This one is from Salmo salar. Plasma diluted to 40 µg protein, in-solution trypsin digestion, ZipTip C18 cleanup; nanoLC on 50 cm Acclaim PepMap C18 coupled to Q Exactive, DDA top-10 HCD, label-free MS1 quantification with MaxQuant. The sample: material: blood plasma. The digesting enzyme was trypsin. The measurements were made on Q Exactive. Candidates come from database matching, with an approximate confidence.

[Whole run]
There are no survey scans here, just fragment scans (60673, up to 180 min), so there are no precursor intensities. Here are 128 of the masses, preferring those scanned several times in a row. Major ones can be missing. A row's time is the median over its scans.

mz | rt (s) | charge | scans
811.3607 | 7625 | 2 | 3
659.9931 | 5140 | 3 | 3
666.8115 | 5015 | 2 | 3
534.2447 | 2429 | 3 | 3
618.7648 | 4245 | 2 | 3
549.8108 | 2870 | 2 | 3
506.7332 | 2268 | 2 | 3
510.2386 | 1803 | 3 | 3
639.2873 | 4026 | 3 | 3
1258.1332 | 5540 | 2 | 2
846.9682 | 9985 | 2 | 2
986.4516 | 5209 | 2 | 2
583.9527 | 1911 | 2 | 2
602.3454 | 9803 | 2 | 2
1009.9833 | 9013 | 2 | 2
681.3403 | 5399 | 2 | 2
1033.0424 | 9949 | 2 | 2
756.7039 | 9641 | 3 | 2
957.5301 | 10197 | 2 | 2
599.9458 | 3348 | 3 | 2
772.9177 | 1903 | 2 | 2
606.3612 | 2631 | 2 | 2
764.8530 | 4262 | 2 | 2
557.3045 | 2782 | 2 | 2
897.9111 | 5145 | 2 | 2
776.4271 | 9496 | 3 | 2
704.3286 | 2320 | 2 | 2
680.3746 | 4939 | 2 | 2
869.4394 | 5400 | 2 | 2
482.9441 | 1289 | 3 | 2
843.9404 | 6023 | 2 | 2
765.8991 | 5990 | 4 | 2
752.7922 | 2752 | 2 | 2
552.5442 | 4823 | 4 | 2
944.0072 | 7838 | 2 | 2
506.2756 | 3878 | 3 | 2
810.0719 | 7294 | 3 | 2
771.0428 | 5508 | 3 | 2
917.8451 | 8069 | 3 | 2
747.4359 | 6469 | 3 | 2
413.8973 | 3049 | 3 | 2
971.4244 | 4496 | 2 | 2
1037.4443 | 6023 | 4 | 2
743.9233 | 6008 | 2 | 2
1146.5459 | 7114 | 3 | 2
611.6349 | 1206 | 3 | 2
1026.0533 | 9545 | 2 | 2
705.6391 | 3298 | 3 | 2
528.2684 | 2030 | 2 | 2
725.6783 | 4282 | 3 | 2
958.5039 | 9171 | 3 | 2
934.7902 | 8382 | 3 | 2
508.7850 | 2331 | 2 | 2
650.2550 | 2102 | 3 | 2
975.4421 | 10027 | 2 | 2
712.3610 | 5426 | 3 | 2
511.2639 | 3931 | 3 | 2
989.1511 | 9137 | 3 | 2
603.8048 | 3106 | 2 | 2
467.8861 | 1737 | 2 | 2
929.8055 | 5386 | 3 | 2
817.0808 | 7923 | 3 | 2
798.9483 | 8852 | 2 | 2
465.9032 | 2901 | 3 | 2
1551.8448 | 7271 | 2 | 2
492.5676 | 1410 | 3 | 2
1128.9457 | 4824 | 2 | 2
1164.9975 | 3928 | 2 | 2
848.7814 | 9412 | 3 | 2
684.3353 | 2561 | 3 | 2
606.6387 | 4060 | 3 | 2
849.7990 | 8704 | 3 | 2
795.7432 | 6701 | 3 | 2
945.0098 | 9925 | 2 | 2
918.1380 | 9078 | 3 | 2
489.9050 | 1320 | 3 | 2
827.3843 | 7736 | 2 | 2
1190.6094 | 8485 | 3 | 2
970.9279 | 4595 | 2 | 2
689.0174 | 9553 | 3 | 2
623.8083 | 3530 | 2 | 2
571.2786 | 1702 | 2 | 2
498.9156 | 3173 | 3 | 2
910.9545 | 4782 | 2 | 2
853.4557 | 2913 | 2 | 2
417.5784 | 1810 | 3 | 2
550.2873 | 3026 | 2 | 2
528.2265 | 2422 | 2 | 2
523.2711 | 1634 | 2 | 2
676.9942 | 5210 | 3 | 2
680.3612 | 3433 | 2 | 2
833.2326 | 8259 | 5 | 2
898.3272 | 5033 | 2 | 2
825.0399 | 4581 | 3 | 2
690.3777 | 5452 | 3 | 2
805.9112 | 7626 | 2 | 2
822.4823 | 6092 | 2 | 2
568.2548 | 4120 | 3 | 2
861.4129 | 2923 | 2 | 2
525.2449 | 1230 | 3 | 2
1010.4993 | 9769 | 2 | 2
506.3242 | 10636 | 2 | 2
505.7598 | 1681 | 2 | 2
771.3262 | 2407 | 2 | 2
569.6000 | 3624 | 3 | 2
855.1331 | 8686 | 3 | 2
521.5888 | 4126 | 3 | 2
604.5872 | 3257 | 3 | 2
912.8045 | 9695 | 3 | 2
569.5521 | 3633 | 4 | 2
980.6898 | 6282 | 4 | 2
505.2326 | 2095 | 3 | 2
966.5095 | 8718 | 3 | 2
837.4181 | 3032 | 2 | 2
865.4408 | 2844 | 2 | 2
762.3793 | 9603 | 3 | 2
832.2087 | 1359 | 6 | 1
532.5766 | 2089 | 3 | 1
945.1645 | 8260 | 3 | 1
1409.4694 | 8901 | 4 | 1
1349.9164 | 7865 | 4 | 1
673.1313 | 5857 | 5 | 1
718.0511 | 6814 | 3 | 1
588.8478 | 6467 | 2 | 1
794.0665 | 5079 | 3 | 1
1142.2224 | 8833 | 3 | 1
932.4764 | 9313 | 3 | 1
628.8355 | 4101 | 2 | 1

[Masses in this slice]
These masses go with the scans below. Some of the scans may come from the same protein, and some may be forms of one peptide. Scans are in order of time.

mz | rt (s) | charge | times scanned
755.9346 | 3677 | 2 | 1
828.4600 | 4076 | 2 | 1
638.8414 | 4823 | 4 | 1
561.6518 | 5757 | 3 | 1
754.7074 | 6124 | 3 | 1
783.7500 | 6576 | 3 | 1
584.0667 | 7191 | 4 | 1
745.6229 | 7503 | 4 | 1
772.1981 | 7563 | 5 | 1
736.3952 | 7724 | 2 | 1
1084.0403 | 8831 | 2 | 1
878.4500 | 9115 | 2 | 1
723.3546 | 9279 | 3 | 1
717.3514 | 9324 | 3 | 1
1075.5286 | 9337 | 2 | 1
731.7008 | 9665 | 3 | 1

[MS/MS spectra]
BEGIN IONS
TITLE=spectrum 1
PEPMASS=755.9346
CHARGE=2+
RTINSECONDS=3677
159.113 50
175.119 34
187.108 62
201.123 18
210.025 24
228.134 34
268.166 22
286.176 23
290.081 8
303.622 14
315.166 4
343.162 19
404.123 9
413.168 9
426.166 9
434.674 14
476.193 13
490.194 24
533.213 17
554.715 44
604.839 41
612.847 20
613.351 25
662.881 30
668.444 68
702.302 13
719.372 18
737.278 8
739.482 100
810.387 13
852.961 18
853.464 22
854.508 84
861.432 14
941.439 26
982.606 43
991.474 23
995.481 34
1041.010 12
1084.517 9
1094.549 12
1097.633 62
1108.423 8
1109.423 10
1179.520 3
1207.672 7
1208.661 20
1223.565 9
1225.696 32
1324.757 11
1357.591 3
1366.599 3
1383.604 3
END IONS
Peptide candidates:
* SVVQDKDAPLAVLR (prob. 99%)
Protein: Apolipoprotein B-100 isoform X1 (apobb.1, A0A1S3M8X5)
Labelled peaks: {"159.113": "a2", "175.119": "y1", "187.108": "b2", "228.134": "VQ internal", "268.166": "b3-H2O", "286.176": "b3", "315.166": "KDA internal", "343.162": "VQD internal", "604.839": "y11-NH3^2", "613.351": "y11^2", "662.881": "y12^2", "668.444": "y6", "739.482": "y7", "854.508": "y8", "982.606": "y9", "1097.633": "y10", "1207.672": "y11-H2O", "1208.661": "y11-NH3", "1225.696": "y11", "1324.757": "y12"}

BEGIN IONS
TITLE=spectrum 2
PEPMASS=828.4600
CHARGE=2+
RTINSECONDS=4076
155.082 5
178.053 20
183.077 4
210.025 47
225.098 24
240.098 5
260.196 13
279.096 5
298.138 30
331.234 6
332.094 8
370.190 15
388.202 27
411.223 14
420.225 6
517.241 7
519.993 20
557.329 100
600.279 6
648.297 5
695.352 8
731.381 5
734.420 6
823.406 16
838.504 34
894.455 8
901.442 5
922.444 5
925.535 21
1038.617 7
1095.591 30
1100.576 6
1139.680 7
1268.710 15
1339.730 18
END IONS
Peptide candidates:
* GMKAETLSPAIPEALK (prob. 90%)
Protein: Apolipoprotein B-100 isoform X1 (apobb.1, A0A1S3M8X5)
Labelled peaks: {"260.196": "y2", "298.138": "PEA internal", "331.234": "y3", "370.190": "b4-H2O", "388.202": "b4", "411.223": "AIPE internal", "517.241": "b5", "557.329": "y5", "600.279": "b6-H2O", "731.381": "b7", "734.420": "y14^2", "838.504": "y8", "925.535": "y9", "1038.617": "y10", "1139.680": "y11", "1268.710": "y12", "1339.730": "y13"}

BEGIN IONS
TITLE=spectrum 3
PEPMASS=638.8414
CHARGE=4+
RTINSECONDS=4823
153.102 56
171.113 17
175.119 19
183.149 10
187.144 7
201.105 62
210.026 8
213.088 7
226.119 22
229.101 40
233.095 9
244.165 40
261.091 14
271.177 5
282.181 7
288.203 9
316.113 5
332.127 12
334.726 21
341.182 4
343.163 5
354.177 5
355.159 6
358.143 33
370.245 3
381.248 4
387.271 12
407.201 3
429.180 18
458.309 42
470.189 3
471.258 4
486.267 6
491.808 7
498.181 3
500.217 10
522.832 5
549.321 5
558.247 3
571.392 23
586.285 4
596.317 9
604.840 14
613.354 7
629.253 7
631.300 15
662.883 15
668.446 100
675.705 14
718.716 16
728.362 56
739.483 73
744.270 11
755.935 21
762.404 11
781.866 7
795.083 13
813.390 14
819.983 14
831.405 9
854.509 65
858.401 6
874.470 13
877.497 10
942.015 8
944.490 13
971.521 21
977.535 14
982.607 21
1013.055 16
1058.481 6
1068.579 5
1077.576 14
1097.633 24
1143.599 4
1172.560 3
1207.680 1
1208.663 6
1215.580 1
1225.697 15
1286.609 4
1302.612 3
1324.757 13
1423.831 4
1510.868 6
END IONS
Relative to scan 1, this peptide measures about 1041.48 Da heavier. The peaks in common include that scan's y7, y8, y9, y10, y11, y11^2, y12 and y12^2.
Peptide candidates:
* GLPMEAAEDKSVVQDKDAPLAVLR (prob. 99%)
Protein: Apolipoprotein B-100 isoform X1 (apobb.1, A0A1S3M8X5)
Labelled peaks: {"153.102": "b2-H2O", "171.113": "b2", "175.119": "y1", "201.105": "PM-CO internal", "229.101": "PM internal", "233.095": "ME-CO internal", "261.091": "ME internal", "271.177": "y2-NH3", "282.181": "APL internal", "288.203": "y2", "316.113": "AED internal", "332.127": "MEA internal", "334.726": "y6^2", "343.163": "VQD internal", "358.143": "PME internal", "370.245": "y7^2", "381.248": "PLAV internal", "387.271": "y3", "429.180": "PMEA internal", "458.309": "y4", "471.258": "VQDK internal", "491.808": "y9^2", "500.217": "PMEAA internal", "549.321": "y10^2", "571.392": "y5", "596.317": "y22^4", "604.840": "y11-NH3^2", "613.354": "y11^2", "662.883": "y12^2", "668.446": "y6", "675.705": "y19^3", "718.716": "y20^3", "728.362": "b14^2", "739.483": "y7", "755.935": "y14^2", "762.404": "y21^3", "819.983": "y15^2", "854.509": "y8", "877.497": "y16^2", "942.015": "y17^2", "977.535": "y18^2", "982.607": "y9", "1013.055": "y19^2", "1068.579": "y20-H2O^2", "1077.576": "y20^2", "1097.633": "y10", "1207.680": "y11-H2O", "1208.663": "y11-NH3", "1225.697": "y11", "1324.757": "y12", "1423.831": "y13", "1510.868": "y14"}

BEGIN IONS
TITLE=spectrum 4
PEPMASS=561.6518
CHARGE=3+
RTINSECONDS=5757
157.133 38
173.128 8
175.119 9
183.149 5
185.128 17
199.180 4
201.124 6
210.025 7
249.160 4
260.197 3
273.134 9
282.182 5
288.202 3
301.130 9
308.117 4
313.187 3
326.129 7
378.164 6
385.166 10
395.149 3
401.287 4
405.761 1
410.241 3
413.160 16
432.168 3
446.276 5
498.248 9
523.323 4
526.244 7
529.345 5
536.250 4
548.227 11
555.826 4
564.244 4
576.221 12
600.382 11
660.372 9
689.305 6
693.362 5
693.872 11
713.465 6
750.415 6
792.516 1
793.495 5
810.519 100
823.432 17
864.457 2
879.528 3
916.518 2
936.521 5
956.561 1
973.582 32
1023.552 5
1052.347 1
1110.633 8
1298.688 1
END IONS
Peptide candidates:
* ALISGMHYPLAQLIR (prob. 99%)
Protein: Apolipoprotein B-100 isoform X1 (apobb.1, A0A1S3M8X5)
Labelled peaks: {"157.133": "a2", "173.128": "IS-CO internal", "175.119": "y1", "185.128": "b2", "201.124": "IS internal", "273.134": "HY-CO internal", "282.182": "PLA internal", "288.202": "y2", "301.130": "HY internal", "313.187": "LAQ internal", "326.129": "GMH internal", "401.287": "y3", "405.761": "y7^2", "410.241": "PLAQ internal", "413.160": "SGMH internal", "432.168": "MHY internal", "523.323": "PLAQL internal", "529.345": "y4", "555.826": "y9^2", "600.382": "y5", "713.465": "y6", "793.495": "y7-NH3", "810.519": "y7", "956.561": "y8-NH3", "973.582": "y8", "1110.633": "y9"}

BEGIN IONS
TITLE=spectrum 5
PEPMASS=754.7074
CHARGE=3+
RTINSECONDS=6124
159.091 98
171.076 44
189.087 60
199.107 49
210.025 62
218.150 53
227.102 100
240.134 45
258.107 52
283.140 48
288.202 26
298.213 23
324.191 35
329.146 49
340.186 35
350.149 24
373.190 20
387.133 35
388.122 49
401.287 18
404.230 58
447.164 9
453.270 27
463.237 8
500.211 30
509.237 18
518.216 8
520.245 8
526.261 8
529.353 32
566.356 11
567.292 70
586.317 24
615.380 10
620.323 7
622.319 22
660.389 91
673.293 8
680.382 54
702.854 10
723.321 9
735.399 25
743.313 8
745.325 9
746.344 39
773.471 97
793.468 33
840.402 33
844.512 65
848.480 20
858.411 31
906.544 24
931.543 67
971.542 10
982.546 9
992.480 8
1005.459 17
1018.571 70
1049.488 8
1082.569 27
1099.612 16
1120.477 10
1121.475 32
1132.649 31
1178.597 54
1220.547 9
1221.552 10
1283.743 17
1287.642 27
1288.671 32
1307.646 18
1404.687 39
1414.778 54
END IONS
Peptide candidates:
* QVLAQC[Carbamidomethyl]GTPEC[Carbamidomethyl]SSAIMQILR (prob. 99%)
Protein: Apolipoprotein B-100 isoform X1 (apobb.1, A0A1S3M8X5)
Labelled peaks: {"288.202": "y2", "324.191": "b3-NH3", "373.190": "IMQ internal", "387.133": "PEC[Carbamidomethyl] internal", "401.287": "y3", "447.164": "QC[Carbamidomethyl]GT internal", "529.353": "y4", "660.389": "y5", "702.854": "y12^2", "773.471": "y6", "840.402": "b8-H2O", "844.512": "y7", "858.411": "b8", "931.543": "y8", "1018.571": "y9", "1178.597": "y10", "1307.646": "y11", "1404.687": "y12"}

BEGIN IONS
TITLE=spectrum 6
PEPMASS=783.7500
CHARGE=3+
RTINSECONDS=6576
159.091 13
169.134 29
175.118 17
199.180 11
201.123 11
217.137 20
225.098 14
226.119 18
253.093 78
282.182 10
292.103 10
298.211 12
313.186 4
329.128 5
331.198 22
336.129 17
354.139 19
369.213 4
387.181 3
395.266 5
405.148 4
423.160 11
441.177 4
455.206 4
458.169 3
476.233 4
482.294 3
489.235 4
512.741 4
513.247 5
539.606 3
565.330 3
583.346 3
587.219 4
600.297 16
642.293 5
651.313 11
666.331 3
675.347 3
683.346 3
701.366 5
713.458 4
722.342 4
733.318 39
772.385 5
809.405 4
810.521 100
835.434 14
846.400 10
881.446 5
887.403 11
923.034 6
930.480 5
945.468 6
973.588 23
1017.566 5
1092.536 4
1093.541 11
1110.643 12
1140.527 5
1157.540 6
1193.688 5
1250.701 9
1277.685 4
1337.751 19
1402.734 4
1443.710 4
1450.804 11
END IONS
Against scan 4, this peptide measures about 666.29 Da heavier. Shared peaks include that scan's y1, y6, y7, y8 and y9.
Peptide candidates:
* DHTSPLALISGM[Oxidation]HYPLAQLIR (prob. 99%)
Protein: Apolipoprotein B-100 isoform X1 (apobb.1, A0A1S3M8X5)
Labelled peaks: {"175.118": "y1", "201.123": "IS internal", "225.098": "a2", "253.093": "b2", "282.182": "PLA internal", "298.211": "LAL internal", "313.186": "LAQ internal", "336.129": "b3-H2O", "354.139": "b3", "369.213": "SPLA internal", "395.266": "PLAL internal", "423.160": "b4-H2O", "441.177": "b4", "583.346": "y5-NH3", "651.313": "b6", "701.366": "y12^2", "713.458": "y6", "722.342": "b7", "810.521": "y7", "835.434": "b8", "973.588": "y8", "1110.643": "y9", "1193.688": "y10-CH4SO", "1250.701": "y11-CH4SO"}

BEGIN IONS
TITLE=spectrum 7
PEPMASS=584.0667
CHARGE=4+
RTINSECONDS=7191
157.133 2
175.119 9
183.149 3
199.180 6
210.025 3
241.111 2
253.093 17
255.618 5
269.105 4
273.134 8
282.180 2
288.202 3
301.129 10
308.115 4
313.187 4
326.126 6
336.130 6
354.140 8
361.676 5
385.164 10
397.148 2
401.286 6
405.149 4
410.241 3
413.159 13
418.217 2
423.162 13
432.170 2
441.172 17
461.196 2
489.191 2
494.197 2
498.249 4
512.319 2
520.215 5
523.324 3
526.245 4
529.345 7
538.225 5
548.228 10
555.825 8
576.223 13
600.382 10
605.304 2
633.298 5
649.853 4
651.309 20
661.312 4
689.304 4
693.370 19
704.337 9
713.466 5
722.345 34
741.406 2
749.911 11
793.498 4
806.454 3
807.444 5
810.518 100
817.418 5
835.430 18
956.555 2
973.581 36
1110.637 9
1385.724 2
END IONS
Relative to scan 6, the neutral mass is about 15.99 Da lighter. Recurring here: scan 6's b6, b7, b8, y1, y6, y7, y8 and y9. Shifted by that mass, divided by the ion's charge: that scan's y12^2 to 693.370.
Peptide candidates:
* DHTSPLALISGMHYPLAQLIR (prob. 99%)
Protein: Apolipoprotein B-100 isoform X1 (apobb.1, A0A1S3M8X5)
Labelled peaks: {"175.119": "y1", "241.111": "MH-CO internal", "253.093": "b2", "269.105": "MH internal", "273.134": "HY-CO internal", "282.180": "PLA internal", "288.202": "y2", "301.129": "HY internal", "313.187": "LAQ internal", "326.126": "GMH internal", "336.130": "b3-H2O", "354.140": "b3", "361.676": "b7^2", "401.286": "y3", "410.241": "PLAQ internal", "413.159": "SGMH internal", "418.217": "b8^2", "423.162": "b4-H2O", "432.170": "MHY internal", "441.172": "b4", "489.191": "GMHY internal", "512.319": "y4-NH3", "520.215": "b5-H2O", "523.324": "PLAQL internal", "529.345": "y4", "538.225": "b5", "555.825": "y9^2", "600.382": "y5", "633.298": "b6-H2O", "649.853": "y11^2", "651.309": "b6", "693.370": "y12^2", "704.337": "b7-H2O", "713.466": "y6", "722.345": "b7", "741.406": "y13-NH3^2", "749.911": "y13^2", "793.498": "y7-NH3", "806.454": "y14^2", "810.518": "y7", "817.418": "b8-H2O", "835.430": "b8", "956.555": "y8-NH3", "973.581": "y8", "1110.637": "y9", "1385.724": "y12"}

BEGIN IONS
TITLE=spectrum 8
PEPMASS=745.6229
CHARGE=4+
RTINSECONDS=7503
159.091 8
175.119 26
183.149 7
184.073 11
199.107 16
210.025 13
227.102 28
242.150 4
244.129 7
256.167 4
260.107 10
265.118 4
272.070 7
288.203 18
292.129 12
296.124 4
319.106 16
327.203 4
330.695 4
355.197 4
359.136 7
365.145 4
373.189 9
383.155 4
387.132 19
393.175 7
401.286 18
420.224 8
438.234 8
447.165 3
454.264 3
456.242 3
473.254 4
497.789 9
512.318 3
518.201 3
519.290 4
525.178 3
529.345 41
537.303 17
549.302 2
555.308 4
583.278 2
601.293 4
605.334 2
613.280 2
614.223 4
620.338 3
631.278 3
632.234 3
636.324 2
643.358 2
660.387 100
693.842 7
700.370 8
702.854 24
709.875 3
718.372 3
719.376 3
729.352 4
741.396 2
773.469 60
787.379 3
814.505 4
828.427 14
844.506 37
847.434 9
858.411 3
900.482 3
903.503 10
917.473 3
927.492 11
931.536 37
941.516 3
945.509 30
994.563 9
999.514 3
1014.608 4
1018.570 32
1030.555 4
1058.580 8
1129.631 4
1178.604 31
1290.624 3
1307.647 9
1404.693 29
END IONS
Against scan 5, this peptide measures about 717.36 Da heavier. The peaks in common include that scan's y6, y7, y8, y9, y10, y11, y12 and y12^2.
Peptide candidates:
* VSGPLTYQVLAQC[Carbamidomethyl]GTPEC[Carbamidomethyl]SSAIMQILR (prob. 99%)
Protein: Apolipoprotein B-100 isoform X1 (apobb.1, A0A1S3M8X5)
Labelled peaks: {"175.119": "y1", "199.107": "TP internal", "227.102": "PE internal", "242.150": "QI internal", "244.129": "b3", "260.107": "MQ internal", "265.118": "TY internal", "288.203": "y2", "292.129": "YQ internal", "319.106": "C[Carbamidomethyl]GT internal", "330.695": "y5^2", "355.197": "SGPL internal", "373.189": "IMQ internal", "387.132": "PEC[Carbamidomethyl] internal", "393.175": "TYQ internal", "401.286": "y3", "447.165": "QC[Carbamidomethyl]GT internal", "454.264": "b5", "512.318": "y4-NH3", "529.345": "y4", "537.303": "b6-H2O", "555.308": "b6", "632.234": "PEC[Carbamidomethyl]SSA internal", "643.358": "y5-NH3", "660.387": "y5", "693.842": "y12-H2O^2", "700.370": "b7-H2O", "702.854": "y12^2", "718.372": "b7", "773.469": "y6", "828.427": "b8-H2O", "844.506": "y7", "927.492": "b9-H2O", "931.536": "y8", "945.509": "b9", "1018.570": "y9", "1058.580": "b10", "1129.631": "b11", "1178.604": "y10", "1290.624": "y11-NH3", "1307.647": "y11", "1404.693": "y12"}

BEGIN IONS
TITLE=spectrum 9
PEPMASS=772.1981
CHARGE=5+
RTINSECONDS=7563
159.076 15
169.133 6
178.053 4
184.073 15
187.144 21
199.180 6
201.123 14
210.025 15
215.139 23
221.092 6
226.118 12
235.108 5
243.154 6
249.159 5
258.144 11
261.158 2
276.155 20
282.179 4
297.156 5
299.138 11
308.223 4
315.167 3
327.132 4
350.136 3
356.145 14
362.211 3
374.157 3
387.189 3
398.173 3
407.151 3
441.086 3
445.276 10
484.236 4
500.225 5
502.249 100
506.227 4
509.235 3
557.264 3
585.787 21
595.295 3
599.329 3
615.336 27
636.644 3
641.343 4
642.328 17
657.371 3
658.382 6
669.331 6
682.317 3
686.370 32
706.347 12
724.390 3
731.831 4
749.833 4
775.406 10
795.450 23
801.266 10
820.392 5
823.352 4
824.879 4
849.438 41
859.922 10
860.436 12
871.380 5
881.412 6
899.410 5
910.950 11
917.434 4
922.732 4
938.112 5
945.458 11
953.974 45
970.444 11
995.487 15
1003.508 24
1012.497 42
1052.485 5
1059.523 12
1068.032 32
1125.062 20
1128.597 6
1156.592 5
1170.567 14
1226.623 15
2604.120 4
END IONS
Peptide candidates:
* GEYGVTNVGKQFLTLLEVSTYNERVFDHNVANLK isolated at M+2 (prob. 50%)
* GEYGVTNVGKQ[Deamidated]FLTLLEVSTYNERVFDHNVANLK isolated at M+1 (prob. 20%)
* GEYGVTN[Deamidated]VGKQFLTLLEVSTYNERVFDHNVANLK isolated at M+1 (prob. 20%)
Deamidation and a 13C precursor both add about 1 Da.
Protein: Apolipoprotein B-100 isoform X1 (apobb.1, A0A1S3M8X5)
Labelled peaks, taking the likeliest candidate: {"159.076": "a2", "258.144": "GVT internal", "297.156": "VTN-H2O internal", "315.167": "VTN internal", "350.136": "b3", "407.151": "b4", "445.276": "y4", "506.227": "b5", "658.382": "y6", "669.331": "y17^3", "795.450": "y7", "820.392": "b8", "859.922": "y14^2", "945.458": "y16-NH3^2", "953.974": "y16^2", "1003.508": "y17^2", "1059.523": "y18-NH3^2", "1068.032": "y18^2", "1156.592": "y10"}

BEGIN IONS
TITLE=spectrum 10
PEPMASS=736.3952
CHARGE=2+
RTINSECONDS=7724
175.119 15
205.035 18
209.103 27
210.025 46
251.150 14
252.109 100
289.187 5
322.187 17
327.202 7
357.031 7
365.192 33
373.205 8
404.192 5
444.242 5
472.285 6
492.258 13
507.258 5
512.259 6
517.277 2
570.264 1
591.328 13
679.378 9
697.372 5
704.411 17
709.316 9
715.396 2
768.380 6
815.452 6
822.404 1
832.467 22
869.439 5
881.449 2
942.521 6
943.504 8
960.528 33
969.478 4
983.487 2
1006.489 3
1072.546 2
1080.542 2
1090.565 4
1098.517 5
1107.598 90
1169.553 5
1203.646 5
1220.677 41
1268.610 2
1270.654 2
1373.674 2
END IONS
Peptide candidates:
* [Carbamyl]-AHLFQQLVSMVR (prob. 90%)
Protein: Apolipoprotein B-100 isoform X1 (apobb.1, A0A1S3M8X5)
Labelled peaks: {"175.119": "y1", "251.150": "HL internal", "252.109": "b2", "365.192": "b3", "404.192": "FQQ internal", "492.258": "y4", "512.259": "b4", "517.277": "LFQQ internal", "591.328": "y5", "679.378": "y11^2", "704.411": "y6", "768.380": "b6", "815.452": "y7-NH3", "832.467": "y7", "942.521": "y8-H2O", "943.504": "y8-NH3", "960.528": "y8", "1090.565": "y9-NH3", "1107.598": "y9", "1203.646": "y10-NH3", "1220.677": "y10"}

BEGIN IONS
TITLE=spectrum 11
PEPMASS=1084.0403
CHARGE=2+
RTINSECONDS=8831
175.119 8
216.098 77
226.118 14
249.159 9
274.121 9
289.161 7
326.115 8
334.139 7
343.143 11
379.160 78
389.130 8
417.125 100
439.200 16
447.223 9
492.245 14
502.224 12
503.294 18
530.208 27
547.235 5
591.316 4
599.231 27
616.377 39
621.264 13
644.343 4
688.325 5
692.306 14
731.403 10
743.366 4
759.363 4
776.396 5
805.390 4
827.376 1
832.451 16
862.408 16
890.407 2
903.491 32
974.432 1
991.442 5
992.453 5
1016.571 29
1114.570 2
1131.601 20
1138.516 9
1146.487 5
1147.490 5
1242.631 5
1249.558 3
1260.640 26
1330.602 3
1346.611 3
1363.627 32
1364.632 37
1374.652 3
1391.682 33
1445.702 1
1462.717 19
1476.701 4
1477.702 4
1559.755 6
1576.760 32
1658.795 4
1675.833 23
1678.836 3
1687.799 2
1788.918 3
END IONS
Peptide candidates:
* TNYIVNAMEDIATDITLNR (prob. 99%)
Protein: Apolipoprotein B-100 isoform X1 (apobb.1, A0A1S3M8X5)
Labelled peaks: {"175.119": "y1", "216.098": "b2", "289.161": "y2", "379.160": "b3", "492.245": "b4", "503.294": "y4", "591.316": "b5", "616.377": "y5", "688.325": "b6-NH3", "731.403": "y6", "759.363": "b7-NH3", "776.396": "b7", "832.451": "y7", "890.407": "b8-NH3", "903.491": "y8", "1016.571": "y9", "1114.570": "y10-NH3", "1131.601": "y10", "1242.631": "y11-H2O", "1260.640": "y11", "1374.652": "y12-NH3", "1391.682": "y12", "1445.702": "y13-NH3", "1462.717": "y13", "1576.760": "y14", "1658.795": "y15-NH3", "1675.833": "y15", "1788.918": "y16"}

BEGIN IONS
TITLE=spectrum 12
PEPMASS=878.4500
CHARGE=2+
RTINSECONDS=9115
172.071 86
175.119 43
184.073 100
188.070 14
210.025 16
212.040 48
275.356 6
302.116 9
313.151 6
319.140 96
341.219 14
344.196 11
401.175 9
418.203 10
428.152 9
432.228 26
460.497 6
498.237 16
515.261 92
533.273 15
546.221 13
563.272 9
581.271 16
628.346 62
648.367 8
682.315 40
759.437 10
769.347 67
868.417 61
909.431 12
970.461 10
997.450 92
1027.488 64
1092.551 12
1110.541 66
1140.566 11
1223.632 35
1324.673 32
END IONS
Peptide candidates:
* [Carbamyl]-QFLTLLEVSTYNER (prob. 90%)
Protein: Apolipoprotein B-100 isoform X1 (apobb.1, A0A1S3M8X5)
Labelled peaks: {"172.071": "b1", "175.119": "y1", "302.116": "b2-NH3", "319.140": "b2", "401.175": "y3-NH3", "418.203": "y3", "432.228": "b3", "515.261": "b4-H2O", "533.273": "b4", "581.271": "y4", "628.346": "b5-H2O", "682.315": "y5", "759.437": "b6", "769.347": "y6", "868.417": "y7", "997.450": "y8", "1110.541": "y9", "1223.632": "y10", "1324.673": "y11"}

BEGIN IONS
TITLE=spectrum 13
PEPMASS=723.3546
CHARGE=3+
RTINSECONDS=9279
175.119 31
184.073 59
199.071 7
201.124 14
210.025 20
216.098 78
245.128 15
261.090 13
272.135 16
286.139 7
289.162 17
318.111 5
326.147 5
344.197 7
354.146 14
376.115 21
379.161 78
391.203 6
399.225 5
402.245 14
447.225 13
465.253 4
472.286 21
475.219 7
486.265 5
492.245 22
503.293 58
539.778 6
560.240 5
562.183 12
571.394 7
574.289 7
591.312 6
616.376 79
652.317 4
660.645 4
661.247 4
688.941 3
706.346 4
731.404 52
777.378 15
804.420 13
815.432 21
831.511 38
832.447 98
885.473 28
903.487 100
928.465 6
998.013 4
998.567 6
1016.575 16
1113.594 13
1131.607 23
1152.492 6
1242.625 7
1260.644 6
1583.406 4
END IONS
Compared with scan 11, this peptide measures about 0.98 Da heavier. Shared peaks include that scan's y4, y5, y6, y7, y8, y9, y10 and y11. Shifted by that mass: scan 11's b7 to 777.378.
Peptide candidates:
* TNYIVN[Deamidated]AMEDIATDITLNR (prob. 98%)
Protein: Apolipoprotein B-100 isoform X1 (apobb.1, A0A1S3M8X5)
Labelled peaks: {"175.119": "y1", "199.071": "b2-NH3", "216.098": "b2", "261.090": "ME internal", "272.135": "y2-NH3", "286.139": "VN[Deamidated]A internal", "289.162": "y2", "318.111": "N[Deamidated]AM internal", "376.115": "MED internal", "379.161": "b3", "399.225": "IVN[Deamidated]A internal", "402.245": "y3", "475.219": "b4-NH3", "486.265": "y4-NH3", "492.245": "b4", "503.293": "y4", "574.289": "b5-NH3", "591.312": "b5", "616.376": "y5", "706.346": "b6", "731.404": "y6", "777.378": "b7", "815.432": "y7-NH3", "832.447": "y7", "885.473": "y8-H2O", "903.487": "y8", "998.567": "y9-H2O", "1016.575": "y9", "1113.594": "y10-H2O", "1131.607": "y10", "1152.492": "b10", "1242.625": "y11-H2O", "1260.644": "y11"}

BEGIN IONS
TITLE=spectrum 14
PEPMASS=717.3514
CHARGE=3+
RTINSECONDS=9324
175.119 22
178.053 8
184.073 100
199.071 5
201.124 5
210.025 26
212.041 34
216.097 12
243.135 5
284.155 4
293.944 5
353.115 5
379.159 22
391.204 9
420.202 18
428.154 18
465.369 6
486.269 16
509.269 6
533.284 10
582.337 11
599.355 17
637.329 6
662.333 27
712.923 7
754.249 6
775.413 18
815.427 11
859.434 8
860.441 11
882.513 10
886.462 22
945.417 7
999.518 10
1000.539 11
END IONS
Peptide candidates:
* TNYIVNAMEDIATDITLN[Ammonia-loss]R (prob. 40%)
* something else (prob. 60%)
Protein: Apolipoprotein B-100 isoform X1 (apobb.1, A0A1S3M8X5), if the peptide is right
Labelled peaks: {"175.119": "y1", "199.071": "b2-NH3", "216.097": "b2", "379.159": "b3", "486.269": "y4", "599.355": "y5", "815.427": "y7", "886.462": "y8"}

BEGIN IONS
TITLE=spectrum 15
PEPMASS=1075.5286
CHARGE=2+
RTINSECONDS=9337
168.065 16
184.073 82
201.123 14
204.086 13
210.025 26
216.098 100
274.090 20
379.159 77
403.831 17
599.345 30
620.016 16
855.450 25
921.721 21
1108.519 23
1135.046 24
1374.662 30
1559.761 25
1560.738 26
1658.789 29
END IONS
Peptide candidates:
* TNYIVNAMEDIATDITLN[Ammonia-loss]R (prob. 35%)
* something else (prob. 65%)
Protein: Apolipoprotein B-100 isoform X1 (apobb.1, A0A1S3M8X5), if the peptide is right
Labelled peaks: {"216.098": "b2", "379.159": "b3", "599.345": "y5", "1374.662": "y12", "1559.761": "y14", "1658.789": "y15"}

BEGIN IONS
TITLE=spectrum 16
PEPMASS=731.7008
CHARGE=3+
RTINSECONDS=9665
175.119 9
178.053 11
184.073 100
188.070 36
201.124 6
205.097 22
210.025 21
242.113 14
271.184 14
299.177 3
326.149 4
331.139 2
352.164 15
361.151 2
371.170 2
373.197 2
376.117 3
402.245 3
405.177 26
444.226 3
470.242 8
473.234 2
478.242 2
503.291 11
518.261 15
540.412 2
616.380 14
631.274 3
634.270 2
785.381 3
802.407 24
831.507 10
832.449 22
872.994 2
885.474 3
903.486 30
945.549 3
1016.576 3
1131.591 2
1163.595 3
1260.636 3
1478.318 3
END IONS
Against scan 11, this peptide measures about 26.01 Da heavier. Recurring here: scan 11's y1, y4, y5, y7, y8, y9, y10 and y11. Shifted by that mass: that scan's b2 to 242.113, b3 to 405.177, b4 to 518.261, b7 to 802.407.
Peptide candidates:
* [Delta:H(2)C(2)]-TNYIVNAMEDIATDITLNR (prob. 85%)
* something else (prob. 15%)
Protein: Apolipoprotein B-100 isoform X1 (apobb.1, A0A1S3M8X5)
Labelled peaks: {"175.119": "y1", "242.113": "b2", "376.117": "MED internal", "402.245": "y3", "405.177": "b3", "503.291": "y4", "518.261": "b4", "616.380": "y5", "785.381": "b7-NH3", "802.407": "b7", "832.449": "y7", "885.474": "y8-H2O", "903.486": "y8", "1016.576": "y9", "1131.591": "y10", "1260.636": "y11"}

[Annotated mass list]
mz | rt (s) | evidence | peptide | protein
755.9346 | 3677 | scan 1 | SVVQDKDAPLAVLR | apobb.1
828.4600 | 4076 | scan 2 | GMKAETLSPAIPEALK | apobb.1
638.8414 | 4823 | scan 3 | GLPMEAAEDKSVVQDKDAPLAVLR | apobb.1
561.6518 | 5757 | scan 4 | ALISGMHYPLAQLIR | apobb.1
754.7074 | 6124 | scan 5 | QVLAQC[Carbamidomethyl]GTPEC[Carbamidomethyl]SSAIMQILR | apobb.1
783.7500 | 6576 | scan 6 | DHTSPLALISGM[Oxidation]HYPLAQLIR | apobb.1
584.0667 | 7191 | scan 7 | DHTSPLALISGMHYPLAQLIR | apobb.1
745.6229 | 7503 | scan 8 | VSGPLTYQVLAQC[Carbamidomethyl]GTPEC[Carbamidomethyl]SSAIMQILR | apobb.1
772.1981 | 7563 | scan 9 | GEYGVTNVGKQFLTLLEVSTYNERVFDHNVANLK isolated at M+2 (uncertain) | apobb.1
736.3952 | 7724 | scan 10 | [Carbamyl]-AHLFQQLVSMVR | apobb.1
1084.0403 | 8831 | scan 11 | TNYIVNAMEDIATDITLNR | apobb.1
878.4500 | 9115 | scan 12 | [Carbamyl]-QFLTLLEVSTYNER | apobb.1
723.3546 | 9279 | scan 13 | TNYIVN[Deamidated]AMEDIATDITLNR | apobb.1
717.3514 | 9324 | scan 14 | TNYIVNAMEDIATDITLN[Ammonia-loss]R (only a guess) | apobb.1, if the peptide is right
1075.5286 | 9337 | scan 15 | TNYIVNAMEDIATDITLN[Ammonia-loss]R (only a guess) | apobb.1, if the peptide is right
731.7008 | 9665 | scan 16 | [Delta:H(2)C(2)]-TNYIVNAMEDIATDITLNR | apobb.1

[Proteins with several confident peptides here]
- Scans 1, 2, 3, 4, 5, 6, 7, 8, 9, 10, 11, 12, 13 and 16: 11 peptides of Apolipoprotein B-100 isoform X1 (apobb.1, A0A1S3M8X5). These scans cover residues 177-195, 208-228, 262-319 and 331-385 of its 3630 residues. Scans 14 and 15 may belong here too.